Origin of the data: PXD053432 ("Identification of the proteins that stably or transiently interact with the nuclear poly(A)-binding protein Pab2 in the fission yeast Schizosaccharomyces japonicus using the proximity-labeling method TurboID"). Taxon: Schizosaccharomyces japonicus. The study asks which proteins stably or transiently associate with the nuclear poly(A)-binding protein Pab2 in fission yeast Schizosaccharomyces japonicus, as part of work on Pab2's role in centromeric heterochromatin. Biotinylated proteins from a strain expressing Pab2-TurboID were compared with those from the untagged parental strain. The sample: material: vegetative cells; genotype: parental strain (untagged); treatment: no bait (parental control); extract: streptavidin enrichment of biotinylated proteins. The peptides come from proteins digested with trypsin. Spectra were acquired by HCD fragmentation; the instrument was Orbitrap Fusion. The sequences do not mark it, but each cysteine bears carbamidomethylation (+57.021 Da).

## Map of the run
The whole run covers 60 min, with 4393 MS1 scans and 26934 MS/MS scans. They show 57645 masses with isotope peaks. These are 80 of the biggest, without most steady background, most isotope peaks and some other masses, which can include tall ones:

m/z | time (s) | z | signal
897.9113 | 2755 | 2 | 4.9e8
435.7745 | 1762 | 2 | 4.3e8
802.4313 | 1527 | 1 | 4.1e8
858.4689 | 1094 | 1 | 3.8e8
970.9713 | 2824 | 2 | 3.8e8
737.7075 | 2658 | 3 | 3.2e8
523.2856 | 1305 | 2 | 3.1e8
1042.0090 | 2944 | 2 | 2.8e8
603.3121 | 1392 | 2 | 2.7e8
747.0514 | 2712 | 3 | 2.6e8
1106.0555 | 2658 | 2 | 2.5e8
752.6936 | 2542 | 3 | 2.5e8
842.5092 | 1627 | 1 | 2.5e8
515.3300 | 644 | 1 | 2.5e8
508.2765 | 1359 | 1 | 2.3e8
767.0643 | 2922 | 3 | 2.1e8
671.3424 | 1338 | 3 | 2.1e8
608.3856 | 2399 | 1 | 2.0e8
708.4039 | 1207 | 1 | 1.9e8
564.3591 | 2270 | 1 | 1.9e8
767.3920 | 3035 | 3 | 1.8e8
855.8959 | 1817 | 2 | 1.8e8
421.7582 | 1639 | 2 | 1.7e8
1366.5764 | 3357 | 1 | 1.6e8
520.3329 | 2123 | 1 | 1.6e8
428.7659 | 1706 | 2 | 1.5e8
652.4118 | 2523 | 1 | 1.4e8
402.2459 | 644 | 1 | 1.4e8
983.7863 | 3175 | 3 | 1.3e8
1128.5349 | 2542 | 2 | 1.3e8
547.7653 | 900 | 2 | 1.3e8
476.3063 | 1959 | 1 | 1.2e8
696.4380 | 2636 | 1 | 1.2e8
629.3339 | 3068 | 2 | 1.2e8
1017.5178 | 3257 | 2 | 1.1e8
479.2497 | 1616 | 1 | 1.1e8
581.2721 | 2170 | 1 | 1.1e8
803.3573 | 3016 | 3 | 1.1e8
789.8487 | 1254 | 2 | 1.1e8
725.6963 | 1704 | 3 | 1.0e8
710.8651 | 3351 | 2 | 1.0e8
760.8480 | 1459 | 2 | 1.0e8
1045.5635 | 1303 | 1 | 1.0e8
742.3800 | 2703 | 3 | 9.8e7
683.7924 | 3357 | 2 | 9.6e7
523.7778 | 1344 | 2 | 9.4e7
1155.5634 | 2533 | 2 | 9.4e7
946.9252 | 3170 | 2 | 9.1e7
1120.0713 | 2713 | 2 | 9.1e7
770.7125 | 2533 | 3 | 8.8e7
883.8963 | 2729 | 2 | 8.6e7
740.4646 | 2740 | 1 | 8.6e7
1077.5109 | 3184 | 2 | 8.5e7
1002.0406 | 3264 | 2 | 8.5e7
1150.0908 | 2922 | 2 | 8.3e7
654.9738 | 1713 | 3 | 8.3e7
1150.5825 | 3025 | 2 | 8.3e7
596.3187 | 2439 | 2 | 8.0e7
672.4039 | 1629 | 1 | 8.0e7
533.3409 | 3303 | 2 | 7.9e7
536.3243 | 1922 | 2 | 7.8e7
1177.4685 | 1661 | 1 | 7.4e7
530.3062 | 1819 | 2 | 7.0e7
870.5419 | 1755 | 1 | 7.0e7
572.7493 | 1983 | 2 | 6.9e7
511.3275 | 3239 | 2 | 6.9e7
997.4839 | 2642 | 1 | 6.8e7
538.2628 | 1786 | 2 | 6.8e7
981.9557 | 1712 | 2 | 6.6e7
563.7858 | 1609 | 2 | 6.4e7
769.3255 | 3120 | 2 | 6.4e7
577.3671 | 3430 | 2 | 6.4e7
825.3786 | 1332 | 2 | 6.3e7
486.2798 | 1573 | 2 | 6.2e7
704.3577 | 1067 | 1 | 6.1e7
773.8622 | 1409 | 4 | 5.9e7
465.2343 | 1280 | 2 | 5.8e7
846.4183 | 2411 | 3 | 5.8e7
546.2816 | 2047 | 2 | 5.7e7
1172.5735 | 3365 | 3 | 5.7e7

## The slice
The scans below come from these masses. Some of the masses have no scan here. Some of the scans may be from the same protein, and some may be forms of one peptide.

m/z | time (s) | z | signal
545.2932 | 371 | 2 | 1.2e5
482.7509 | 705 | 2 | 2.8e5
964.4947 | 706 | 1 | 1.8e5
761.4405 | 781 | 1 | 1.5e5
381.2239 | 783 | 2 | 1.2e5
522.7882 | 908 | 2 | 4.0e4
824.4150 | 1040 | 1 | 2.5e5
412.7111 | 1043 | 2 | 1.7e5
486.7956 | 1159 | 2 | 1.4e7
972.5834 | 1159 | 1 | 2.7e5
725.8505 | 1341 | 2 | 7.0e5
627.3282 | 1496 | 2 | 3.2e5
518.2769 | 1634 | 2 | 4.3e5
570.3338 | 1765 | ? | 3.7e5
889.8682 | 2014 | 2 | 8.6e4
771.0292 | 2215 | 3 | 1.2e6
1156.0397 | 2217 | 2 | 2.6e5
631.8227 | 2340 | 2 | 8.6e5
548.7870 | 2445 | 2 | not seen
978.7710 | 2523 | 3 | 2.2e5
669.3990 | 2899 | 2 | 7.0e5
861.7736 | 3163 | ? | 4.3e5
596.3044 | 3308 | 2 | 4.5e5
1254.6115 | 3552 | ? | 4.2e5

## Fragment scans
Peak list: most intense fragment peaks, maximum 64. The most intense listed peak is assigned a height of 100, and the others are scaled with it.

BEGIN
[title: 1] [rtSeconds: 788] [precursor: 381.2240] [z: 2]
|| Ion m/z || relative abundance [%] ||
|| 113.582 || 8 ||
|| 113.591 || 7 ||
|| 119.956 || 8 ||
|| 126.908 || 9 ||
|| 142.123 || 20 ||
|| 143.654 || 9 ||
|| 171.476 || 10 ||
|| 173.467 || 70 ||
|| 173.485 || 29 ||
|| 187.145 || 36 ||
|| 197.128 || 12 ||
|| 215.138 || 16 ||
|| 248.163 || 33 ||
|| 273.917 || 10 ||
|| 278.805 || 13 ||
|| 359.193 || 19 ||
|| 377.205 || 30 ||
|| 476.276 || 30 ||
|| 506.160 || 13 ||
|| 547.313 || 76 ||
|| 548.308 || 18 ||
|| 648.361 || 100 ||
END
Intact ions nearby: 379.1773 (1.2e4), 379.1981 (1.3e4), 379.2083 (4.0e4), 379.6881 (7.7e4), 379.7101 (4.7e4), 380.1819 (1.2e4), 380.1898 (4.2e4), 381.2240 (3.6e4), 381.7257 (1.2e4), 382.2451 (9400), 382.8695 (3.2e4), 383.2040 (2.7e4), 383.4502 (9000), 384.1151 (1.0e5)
Assignment: LTAVETK, 0.99
Annotation:
mz,ion
248.163,y_2 +TK
377.205,y_3 +E
476.276,y_4 +V
547.313,y_5 +A
648.361,y_6 +T
215.138,b_2 +LT
359.193,y_3-H2O
197.128,b_2-H2O
187.145,a_2

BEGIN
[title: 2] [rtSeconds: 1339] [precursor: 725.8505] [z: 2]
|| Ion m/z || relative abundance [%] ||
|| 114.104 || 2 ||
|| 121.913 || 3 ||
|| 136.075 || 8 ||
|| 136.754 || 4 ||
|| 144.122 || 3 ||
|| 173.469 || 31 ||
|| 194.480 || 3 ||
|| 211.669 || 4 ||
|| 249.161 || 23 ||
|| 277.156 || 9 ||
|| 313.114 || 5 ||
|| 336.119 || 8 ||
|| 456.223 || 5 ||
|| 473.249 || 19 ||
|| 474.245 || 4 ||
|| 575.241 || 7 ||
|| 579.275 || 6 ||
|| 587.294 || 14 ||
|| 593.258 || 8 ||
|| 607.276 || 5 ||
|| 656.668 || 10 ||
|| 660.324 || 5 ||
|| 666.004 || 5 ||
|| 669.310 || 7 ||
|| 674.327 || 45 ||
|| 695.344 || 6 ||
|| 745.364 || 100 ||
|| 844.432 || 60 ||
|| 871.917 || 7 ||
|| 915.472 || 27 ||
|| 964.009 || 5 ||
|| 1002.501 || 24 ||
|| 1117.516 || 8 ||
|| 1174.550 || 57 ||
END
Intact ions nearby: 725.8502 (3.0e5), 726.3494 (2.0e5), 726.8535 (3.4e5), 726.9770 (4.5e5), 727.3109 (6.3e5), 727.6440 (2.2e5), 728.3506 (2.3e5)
Assignment: IYGDSAVASNPSNR, 0.99
Annotation:
mz,ion
473.249,y_4
587.294,y_5 +N
674.327,y_6 +S
745.364,y_7 +A
844.432,y_8 +V
915.472,y_9 +A
1002.501,y_10 +S
1174.550,y_12 +GD
669.310,y_13++ +Y
277.156,b_2 +IY
607.276,b_6
456.223,y_4-NH3
249.161,a_2
336.119,internal YGD
136.075,immonium Y

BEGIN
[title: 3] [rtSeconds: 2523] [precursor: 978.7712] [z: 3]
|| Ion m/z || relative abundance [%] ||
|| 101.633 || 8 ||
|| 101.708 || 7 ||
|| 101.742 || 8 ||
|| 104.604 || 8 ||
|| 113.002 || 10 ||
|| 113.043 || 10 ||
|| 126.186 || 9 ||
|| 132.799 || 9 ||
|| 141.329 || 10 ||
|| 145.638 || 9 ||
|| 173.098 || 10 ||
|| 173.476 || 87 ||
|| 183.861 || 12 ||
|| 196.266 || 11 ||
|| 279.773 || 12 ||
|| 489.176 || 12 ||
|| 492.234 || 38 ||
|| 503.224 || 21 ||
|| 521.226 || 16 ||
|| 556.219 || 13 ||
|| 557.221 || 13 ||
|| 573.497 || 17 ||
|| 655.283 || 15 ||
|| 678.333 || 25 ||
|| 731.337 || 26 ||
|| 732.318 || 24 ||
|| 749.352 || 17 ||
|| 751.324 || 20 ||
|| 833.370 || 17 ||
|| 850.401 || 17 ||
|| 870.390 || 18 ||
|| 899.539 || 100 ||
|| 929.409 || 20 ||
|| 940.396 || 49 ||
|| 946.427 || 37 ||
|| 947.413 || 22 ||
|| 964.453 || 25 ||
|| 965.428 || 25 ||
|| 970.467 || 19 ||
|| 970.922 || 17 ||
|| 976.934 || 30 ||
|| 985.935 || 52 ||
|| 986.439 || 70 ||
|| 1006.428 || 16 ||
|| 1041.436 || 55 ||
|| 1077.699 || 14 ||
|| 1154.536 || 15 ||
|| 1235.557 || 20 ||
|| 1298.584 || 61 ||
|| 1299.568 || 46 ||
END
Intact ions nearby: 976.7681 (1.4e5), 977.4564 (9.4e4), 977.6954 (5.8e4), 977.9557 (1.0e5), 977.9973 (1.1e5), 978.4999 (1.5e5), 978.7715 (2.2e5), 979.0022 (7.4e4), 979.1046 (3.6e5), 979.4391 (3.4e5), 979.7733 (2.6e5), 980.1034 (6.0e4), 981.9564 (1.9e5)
Assignment: TGNTFEVTNPGTCGTVGSLTDM(ox)SVDETK, 0.90
Annotation:
mz,ion
492.234,y_4
678.333,y_6 +SV
940.396,y_8 +DM(ox)
1041.436,y_9 +T
1154.536,y_10 +L
1298.584,y_12 +GS
985.935,y_19++
521.226,b_5
749.352,b_7 +EV
850.401,b_8 +T
964.453,b_9 +N
976.934,y_19-H2O++
503.224,b_5-H2O
731.337,b_7-H2O
732.318,b_7-NH3
833.370,b_8-NH3
946.427,b_9-H2O
947.413,b_9-NH3
986.439,y_19++ isotope

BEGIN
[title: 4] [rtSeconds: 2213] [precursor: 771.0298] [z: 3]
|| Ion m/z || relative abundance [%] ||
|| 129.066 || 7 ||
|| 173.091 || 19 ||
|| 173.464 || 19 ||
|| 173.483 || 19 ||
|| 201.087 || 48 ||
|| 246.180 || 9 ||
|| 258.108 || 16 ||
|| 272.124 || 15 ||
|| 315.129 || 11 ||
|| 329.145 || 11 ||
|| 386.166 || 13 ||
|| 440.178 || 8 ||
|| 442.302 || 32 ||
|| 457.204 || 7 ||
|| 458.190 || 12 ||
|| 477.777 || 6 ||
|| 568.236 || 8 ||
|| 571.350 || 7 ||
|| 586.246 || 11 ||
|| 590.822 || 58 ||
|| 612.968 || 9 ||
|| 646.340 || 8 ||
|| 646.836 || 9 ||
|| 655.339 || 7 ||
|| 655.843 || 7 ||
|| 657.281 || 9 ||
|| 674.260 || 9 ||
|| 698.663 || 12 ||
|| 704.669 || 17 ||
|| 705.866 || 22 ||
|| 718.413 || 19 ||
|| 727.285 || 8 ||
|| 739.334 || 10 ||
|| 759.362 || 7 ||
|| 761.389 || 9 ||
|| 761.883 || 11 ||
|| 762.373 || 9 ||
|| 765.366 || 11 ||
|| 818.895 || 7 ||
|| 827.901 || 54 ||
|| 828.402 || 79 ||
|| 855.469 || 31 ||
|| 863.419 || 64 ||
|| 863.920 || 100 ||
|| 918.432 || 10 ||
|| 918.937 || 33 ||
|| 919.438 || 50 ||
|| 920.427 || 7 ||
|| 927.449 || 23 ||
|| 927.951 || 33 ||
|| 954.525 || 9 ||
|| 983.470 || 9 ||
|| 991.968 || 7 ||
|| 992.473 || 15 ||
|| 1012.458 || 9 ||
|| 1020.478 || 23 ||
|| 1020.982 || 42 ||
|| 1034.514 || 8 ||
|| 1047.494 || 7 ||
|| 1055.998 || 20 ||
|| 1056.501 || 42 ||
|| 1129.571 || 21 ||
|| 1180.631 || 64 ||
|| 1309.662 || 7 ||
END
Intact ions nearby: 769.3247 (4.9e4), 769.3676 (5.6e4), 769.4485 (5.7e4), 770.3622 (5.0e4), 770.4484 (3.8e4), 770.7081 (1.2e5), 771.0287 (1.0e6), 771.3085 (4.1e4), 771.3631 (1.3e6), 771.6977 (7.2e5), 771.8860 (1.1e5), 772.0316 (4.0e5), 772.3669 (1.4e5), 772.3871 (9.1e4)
Assignment: AEAGEQADETEPEVHFEPVVK, 0.99
Annotation:
mz,ion
246.180,y_2 +VK
442.302,y_4 +PV
571.350,y_5 +E
718.413,y_6 +F
855.469,y_7 +H
477.777,y_8++ +V
1180.631,y_10 +PE
590.822,y_10++
1309.662,y_11 +E
655.339,y_11++
705.866,y_12++ +T
827.901,y_14++ +DE
863.419,y_15++ +A
927.449,y_16++ +Q
991.968,y_17++ +E
1020.478,y_18++ +G
1055.998,y_19++ +A
201.087,b_2 +AE
272.124,b_3 +A
329.145,b_4 +G
458.190,b_5 +E
586.246,b_6 +Q
657.281,b_7 +A
646.340,y_11-H2O++
646.836,y_11-NH3++
761.389,y_13-H2O++
818.895,y_14-H2O++
918.432,y_16-H2O++
918.937,y_16-NH3++
1047.494,y_19-NH3++
440.178,b_5-H2O
568.236,b_6-H2O
173.091,a_2
129.066,internal AG
258.108,internal EQ
315.129,internal GEQ
386.166,internal AGEQ
655.843,y_11++ isotope
828.402,y_14++ isotope
863.920,y_15++ isotope
919.438,y_16-NH3++ isotope
927.951,y_16++ isotope
992.473,y_17++ isotope
1020.982,y_18++ isotope
1056.501,y_19++ isotope

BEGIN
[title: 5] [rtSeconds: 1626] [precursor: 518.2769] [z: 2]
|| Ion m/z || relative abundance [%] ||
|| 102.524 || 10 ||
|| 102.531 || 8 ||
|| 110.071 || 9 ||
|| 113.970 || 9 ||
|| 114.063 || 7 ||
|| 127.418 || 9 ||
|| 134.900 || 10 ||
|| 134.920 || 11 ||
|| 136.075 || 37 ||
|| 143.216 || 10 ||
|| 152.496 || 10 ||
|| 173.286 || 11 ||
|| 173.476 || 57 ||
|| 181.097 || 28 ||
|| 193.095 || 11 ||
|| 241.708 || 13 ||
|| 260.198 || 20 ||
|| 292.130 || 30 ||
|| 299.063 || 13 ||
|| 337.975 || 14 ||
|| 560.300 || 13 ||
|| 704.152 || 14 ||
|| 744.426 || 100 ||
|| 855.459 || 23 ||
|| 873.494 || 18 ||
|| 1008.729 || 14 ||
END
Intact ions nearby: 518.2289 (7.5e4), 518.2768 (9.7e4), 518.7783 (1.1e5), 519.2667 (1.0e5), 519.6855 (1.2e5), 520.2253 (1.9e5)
Assignment: YQAINADLK, 0.90
Annotation:
mz,ion
260.198,y_2 +LK
560.300,y_5 +NAD
744.426,y_7 +AI
292.130,b_2 +YQ
855.459,y_8-NH3
136.075,immonium Y

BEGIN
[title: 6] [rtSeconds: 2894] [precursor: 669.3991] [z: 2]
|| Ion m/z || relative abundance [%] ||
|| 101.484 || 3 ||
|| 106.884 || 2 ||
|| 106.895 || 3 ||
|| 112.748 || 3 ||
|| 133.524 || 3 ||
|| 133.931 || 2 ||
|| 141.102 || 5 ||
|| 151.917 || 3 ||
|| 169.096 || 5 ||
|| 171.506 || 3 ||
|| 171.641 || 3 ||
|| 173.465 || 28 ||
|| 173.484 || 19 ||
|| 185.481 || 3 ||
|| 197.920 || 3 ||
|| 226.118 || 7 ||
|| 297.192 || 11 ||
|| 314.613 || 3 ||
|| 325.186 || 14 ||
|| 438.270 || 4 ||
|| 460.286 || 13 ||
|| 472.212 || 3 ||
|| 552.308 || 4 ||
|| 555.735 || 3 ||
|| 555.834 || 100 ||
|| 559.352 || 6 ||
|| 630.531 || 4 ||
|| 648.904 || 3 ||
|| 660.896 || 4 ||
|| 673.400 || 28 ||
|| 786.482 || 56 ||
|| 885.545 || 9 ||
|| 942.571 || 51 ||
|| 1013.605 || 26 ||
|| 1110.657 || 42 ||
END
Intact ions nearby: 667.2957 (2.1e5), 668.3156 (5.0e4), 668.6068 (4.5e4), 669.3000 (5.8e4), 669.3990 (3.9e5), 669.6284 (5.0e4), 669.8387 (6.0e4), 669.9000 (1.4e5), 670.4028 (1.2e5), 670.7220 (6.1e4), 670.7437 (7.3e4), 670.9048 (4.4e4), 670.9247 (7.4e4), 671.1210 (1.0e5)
Assignment: AGVPAGVINVITAR, 0.99
Annotation:
mz,ion
460.286,y_4
559.352,y_5 +V
673.400,y_6 +N
786.482,y_7 +I
885.545,y_8 +V
942.571,y_9 +G
1013.605,y_10 +A
1110.657,y_11 +P
555.834,y_11++
325.186,b_4
552.308,b_7 +AGV
297.192,a_4
141.102,internal PA-CO
169.096,internal PA
226.118,internal PAG
438.270,internal PAGVI

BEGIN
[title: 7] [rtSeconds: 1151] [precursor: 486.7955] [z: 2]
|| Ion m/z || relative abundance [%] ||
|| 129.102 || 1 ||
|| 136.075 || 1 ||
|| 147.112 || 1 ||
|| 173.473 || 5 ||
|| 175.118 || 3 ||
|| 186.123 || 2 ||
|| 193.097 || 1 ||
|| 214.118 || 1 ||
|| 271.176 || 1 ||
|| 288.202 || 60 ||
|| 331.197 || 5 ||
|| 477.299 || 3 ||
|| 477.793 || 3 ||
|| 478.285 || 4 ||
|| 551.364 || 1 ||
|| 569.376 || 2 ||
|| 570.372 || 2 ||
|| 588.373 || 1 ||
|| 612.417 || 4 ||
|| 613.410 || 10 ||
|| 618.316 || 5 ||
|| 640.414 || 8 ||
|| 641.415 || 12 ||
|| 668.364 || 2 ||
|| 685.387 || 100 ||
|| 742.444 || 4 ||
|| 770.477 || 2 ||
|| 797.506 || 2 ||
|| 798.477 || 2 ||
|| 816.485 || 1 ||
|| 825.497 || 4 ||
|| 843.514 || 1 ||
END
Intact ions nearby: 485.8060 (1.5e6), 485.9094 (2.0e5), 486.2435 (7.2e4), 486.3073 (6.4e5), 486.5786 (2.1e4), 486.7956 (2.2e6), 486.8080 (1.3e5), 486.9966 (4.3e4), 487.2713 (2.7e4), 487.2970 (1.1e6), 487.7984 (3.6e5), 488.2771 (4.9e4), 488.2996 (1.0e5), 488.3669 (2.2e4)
Assignment: KGLGITDIR, 0.90
Annotation:
mz,ion
175.118,y_1 +R
288.202,y_2 +I
186.123,b_2 +KG
685.387,b_7
798.477,b_8 +I
271.176,y_2-NH3
668.364,b_7-NH3
770.477,a_8
477.793,precursor-H2O++
478.285,precursor-NH3++

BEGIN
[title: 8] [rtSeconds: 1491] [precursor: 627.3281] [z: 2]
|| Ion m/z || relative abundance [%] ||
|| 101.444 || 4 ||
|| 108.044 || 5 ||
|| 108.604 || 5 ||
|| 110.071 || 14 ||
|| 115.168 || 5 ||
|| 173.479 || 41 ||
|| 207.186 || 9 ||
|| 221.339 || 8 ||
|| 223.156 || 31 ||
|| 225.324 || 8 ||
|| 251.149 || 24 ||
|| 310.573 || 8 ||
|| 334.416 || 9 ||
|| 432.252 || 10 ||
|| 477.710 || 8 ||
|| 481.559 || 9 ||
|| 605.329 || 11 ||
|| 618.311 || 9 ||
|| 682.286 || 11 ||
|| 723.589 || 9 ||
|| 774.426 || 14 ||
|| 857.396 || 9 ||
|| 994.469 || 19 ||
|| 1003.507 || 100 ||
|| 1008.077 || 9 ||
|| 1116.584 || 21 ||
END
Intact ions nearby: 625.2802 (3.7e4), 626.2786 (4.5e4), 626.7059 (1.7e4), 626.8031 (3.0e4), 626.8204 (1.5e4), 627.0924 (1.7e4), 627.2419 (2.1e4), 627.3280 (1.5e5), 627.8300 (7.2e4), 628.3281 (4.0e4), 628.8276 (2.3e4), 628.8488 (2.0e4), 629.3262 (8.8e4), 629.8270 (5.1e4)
Assignment: HISSLVEEPSR, 0.60
Annotation:
mz,ion
1003.507,y_9
1116.584,y_10 +I
251.149,b_2 +HI
223.156,a_2
618.311,precursor-H2O++
110.071,immonium H

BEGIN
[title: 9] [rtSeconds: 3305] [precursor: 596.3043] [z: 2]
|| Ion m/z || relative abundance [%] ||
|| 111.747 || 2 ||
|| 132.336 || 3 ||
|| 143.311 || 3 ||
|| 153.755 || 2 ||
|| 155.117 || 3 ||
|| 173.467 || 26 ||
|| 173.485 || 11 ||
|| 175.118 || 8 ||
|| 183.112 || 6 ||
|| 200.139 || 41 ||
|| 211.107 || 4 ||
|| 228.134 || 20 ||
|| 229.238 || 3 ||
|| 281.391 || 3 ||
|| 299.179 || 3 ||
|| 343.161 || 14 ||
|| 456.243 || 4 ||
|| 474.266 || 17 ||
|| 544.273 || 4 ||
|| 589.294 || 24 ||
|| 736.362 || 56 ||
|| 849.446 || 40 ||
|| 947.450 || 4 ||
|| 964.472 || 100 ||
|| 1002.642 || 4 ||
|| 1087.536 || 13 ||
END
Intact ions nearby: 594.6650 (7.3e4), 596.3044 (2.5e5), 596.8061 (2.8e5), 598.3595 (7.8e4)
Assignment: NLDLFDLADR, 0.99
Annotation:
mz,ion
175.118,y_1 +R
474.266,y_4 +LAD
589.294,y_5 +D
736.362,y_6 +F
849.446,y_7 +L
964.472,y_8 +D
228.134,b_2 +NL
343.161,b_3 +D
456.243,b_4 +L
947.450,y_8-NH3
211.107,b_2-NH3
200.139,a_2

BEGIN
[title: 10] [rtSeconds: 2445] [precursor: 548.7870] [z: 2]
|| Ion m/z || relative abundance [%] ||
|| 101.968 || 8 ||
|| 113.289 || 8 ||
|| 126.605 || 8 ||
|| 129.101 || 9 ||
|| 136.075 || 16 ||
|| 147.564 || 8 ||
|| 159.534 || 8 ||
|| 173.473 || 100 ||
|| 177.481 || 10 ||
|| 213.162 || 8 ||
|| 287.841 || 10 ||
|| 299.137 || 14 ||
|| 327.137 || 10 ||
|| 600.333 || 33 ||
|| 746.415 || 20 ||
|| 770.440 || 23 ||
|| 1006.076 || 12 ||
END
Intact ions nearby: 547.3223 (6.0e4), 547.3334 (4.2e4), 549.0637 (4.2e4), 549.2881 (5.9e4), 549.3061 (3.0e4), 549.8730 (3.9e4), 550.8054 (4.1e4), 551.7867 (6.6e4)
Assignment: YYGIPDLQK, 0.70
Annotation:
mz,ion
600.333,y_5
770.440,y_7 +GI
327.137,b_2 +YY
129.101,y_1-H2O
299.137,a_2
136.075,immonium Y

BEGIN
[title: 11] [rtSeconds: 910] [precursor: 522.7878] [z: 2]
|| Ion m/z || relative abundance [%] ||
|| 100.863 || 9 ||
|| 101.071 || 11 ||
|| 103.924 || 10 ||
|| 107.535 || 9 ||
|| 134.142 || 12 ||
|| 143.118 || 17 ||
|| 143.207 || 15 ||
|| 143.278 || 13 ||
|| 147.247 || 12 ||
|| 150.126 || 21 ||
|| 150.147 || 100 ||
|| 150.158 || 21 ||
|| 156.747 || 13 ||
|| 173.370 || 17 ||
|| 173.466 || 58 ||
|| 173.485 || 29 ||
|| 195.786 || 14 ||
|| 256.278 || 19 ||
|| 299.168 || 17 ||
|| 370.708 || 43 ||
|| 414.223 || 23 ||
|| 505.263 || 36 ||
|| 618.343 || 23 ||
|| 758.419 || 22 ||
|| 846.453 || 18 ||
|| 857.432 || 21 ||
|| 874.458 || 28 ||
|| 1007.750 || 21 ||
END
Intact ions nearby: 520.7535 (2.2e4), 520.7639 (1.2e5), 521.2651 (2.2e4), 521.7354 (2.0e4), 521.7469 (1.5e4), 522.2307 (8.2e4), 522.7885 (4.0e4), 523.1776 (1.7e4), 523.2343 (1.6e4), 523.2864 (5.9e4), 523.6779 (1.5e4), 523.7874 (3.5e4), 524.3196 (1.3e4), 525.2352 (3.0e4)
Assignment: AVQQITQEK, 0.85
Annotation:
mz,ion
505.263,y_4
618.343,y_5 +I
874.458,y_7 +QQ
299.168,b_3 +AVQ
857.432,y_7-NH3
143.118,a_2
101.071,immonium Q

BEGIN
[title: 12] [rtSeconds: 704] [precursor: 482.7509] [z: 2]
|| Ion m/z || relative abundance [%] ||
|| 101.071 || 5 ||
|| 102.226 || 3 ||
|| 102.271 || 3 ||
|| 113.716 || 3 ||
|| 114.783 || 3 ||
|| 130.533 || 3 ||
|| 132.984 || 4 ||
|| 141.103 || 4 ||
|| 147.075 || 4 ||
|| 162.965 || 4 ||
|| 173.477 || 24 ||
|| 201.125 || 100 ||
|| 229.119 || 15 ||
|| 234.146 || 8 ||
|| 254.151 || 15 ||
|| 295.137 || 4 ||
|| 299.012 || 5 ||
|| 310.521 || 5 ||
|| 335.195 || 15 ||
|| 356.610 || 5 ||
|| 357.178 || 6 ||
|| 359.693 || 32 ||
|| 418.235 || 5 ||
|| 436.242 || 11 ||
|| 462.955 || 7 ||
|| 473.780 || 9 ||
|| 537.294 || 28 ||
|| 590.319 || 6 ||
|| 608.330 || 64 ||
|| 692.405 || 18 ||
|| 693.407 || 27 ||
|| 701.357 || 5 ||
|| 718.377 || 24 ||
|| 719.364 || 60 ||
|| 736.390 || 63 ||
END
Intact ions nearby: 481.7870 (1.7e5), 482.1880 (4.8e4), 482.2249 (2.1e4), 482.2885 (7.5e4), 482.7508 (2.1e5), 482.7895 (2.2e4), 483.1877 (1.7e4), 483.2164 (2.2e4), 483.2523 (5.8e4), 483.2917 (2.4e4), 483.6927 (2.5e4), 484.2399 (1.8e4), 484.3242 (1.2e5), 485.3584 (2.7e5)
Assignment: DIQATTTSK, 0.99
Annotation:
mz,ion
234.146,y_2 +SK
335.195,y_3 +T
436.242,y_4 +T
537.294,y_5 +T
608.330,y_6 +A
736.390,y_7 +Q
229.119,b_2 +DI
357.178,b_3 +Q
418.235,y_4-H2O
590.319,y_6-H2O
718.377,y_7-H2O
719.364,y_7-NH3
359.693,y_7-H2O++
201.125,a_2
101.071,immonium Q

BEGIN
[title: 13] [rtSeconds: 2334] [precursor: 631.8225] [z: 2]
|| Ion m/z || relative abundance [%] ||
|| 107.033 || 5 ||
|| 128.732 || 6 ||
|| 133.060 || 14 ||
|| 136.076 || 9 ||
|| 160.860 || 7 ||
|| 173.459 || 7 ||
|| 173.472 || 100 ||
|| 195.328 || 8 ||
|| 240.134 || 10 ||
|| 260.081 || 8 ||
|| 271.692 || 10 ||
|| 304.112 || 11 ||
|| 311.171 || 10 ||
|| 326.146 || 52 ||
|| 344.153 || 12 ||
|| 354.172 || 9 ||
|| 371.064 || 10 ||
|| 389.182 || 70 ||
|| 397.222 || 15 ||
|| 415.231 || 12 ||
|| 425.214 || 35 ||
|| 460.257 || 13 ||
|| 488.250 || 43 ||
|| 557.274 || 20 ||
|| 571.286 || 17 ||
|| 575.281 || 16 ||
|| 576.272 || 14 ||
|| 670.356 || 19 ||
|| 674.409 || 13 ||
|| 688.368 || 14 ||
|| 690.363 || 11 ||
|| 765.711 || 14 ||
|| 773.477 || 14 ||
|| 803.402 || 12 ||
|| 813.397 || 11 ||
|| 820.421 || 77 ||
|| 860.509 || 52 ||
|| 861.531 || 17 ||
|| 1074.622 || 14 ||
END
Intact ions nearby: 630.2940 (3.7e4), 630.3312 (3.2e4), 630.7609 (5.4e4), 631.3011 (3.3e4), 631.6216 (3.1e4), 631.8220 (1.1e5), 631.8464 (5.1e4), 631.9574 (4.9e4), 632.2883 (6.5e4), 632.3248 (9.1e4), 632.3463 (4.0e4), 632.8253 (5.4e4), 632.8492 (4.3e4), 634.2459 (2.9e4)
Assignment: ALQFVEDPSTR, 0.35
Annotation:
mz,ion
575.281,y_5
460.257,b_4
688.368,b_6 +VE
803.402,b_7 +D
557.274,y_5-H2O
344.153,y_6-NH3++
670.356,b_6-H2O

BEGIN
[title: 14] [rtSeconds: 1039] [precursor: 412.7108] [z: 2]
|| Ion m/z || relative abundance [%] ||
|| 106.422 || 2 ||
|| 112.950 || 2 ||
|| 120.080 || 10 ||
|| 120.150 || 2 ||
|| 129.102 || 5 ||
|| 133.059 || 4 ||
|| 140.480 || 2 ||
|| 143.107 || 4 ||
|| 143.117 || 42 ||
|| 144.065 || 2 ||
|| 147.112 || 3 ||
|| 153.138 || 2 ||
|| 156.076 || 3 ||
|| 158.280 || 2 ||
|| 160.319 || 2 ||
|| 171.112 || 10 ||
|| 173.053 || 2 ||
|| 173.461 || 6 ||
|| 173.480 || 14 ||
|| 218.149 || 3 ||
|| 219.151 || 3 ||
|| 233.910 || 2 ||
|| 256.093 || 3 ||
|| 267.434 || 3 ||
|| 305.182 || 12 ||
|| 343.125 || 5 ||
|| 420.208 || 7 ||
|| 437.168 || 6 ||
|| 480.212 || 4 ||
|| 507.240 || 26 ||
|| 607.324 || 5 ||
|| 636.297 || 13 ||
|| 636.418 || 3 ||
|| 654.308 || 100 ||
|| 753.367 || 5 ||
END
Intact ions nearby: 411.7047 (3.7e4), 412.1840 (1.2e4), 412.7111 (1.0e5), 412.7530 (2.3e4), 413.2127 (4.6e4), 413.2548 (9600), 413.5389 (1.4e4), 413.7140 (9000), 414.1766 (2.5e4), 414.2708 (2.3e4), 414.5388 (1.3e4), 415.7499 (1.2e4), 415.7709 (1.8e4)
Assignment: AVFSDSAK, 0.99
Annotation:
mz,ion
147.112,y_1 +K
218.149,y_2 +A
305.182,y_3 +S
420.208,y_4 +D
507.240,y_5 +S
654.308,y_6 +F
171.112,b_2 +AV
129.102,y_1-H2O
636.297,y_6-H2O
143.117,a_2
437.168,internal FSDS
120.080,immonium F

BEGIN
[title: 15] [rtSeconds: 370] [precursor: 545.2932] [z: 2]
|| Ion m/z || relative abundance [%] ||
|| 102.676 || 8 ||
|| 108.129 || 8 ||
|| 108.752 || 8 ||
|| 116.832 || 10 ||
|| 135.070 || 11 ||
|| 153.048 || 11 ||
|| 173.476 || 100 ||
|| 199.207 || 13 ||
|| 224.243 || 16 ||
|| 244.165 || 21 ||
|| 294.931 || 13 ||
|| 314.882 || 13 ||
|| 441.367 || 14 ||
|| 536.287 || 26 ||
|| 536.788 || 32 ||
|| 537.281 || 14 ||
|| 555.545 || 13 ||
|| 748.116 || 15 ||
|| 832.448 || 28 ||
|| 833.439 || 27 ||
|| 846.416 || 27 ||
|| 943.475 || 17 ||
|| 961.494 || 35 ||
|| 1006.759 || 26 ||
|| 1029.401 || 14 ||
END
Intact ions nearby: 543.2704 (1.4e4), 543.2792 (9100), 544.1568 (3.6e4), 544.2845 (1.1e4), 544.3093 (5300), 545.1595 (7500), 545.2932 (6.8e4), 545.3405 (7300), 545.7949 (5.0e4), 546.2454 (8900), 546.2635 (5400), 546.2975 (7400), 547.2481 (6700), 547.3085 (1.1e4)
Assignment: KETTEEKPK, 0.65
Annotation:
mz,ion
244.165,y_2 +PK
832.448,y_7
961.494,y_8 +E
846.416,b_7
943.475,b_8 +P
536.287,precursor-H2O++
536.788,precursor-NH3++

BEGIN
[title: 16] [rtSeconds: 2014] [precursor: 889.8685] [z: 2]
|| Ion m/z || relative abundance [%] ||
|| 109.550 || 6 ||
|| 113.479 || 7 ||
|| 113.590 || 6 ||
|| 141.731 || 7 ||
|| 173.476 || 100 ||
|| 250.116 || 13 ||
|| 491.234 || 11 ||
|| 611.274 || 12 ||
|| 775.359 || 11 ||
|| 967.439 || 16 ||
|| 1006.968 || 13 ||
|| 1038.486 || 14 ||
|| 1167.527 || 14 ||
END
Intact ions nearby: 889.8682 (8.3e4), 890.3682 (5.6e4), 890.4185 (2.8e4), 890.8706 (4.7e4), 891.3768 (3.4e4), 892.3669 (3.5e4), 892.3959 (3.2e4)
Assignment: NYSSCEANELSDAYR, 0.90
Annotation:
mz,ion
611.274,y_5
967.439,y_8 +NEL
1038.486,y_9 +A
1167.527,y_10 +E
250.116,a_2

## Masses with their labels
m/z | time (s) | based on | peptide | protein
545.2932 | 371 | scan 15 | KETTEEKPK (uncertain) | sbp1, if the peptide is right
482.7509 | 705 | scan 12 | DIQATTTSK | sbp1
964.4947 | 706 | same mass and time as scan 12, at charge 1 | DIQATTTSK | sbp1
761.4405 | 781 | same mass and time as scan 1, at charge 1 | LTAVETK | sbp1
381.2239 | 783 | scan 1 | LTAVETK | sbp1
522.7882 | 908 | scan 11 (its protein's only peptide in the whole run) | AVQQITQEK | pfd5 (rests on one peptide)
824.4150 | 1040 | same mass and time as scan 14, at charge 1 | AVFSDSAK | sbp1
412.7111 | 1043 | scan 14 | AVFSDSAK | sbp1
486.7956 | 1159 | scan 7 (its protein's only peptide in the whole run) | KGLGITDIR | taf1 (rests on one peptide)
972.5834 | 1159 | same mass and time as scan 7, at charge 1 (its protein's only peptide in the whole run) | KGLGITDIR | taf1 (rests on one peptide)
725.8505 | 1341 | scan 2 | IYGDSAVASNPSNR | ssd1
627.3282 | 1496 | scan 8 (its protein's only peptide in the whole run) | HISSLVEEPSR (uncertain) | rad3, if the peptide is right (rests on one peptide)
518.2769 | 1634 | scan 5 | YQAINADLK | sbp1
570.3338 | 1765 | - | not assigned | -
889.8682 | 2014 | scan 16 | NYSSCEANELSDAYR | cop1
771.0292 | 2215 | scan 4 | AEAGEQADETEPEVHFEPVVK | sbp1
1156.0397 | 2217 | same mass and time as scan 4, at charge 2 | AEAGEQADETEPEVHFEPVVK | sbp1
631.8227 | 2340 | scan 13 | ALQFVEDPSTR (only a guess) | cop1, if the peptide is right
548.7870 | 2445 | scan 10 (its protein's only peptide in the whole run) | YYGIPDLQK (uncertain) | hsp104, if the peptide is right (rests on one peptide)
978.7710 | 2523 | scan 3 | TGNTFEVTNPGTCGTVGSLTDM(ox)SVDETK | ssd1
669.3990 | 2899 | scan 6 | AGVPAGVINVITAR | ssd1
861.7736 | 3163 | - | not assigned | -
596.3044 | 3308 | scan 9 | NLDLFDLADR | ssd1
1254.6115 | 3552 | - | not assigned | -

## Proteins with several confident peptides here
- Scans 1, 4, 5, 12 and 14: 5 peptides of Ran GTPase binding protein Sbp1 (sbp1, B6K2Q4). These scans cover residues 6-14, 34-41, 62-89 and 206-214 of its 216 residues. Scan 15 may belong here too.
- Scans 2, 3, 6 and 9: 4 peptides of Succinate-semialdehyde dehydrogenase (ssd1, B6K3V2). These scans cover residues 89-98, 114-141, 216-229 and 289-302 of its 575 residues.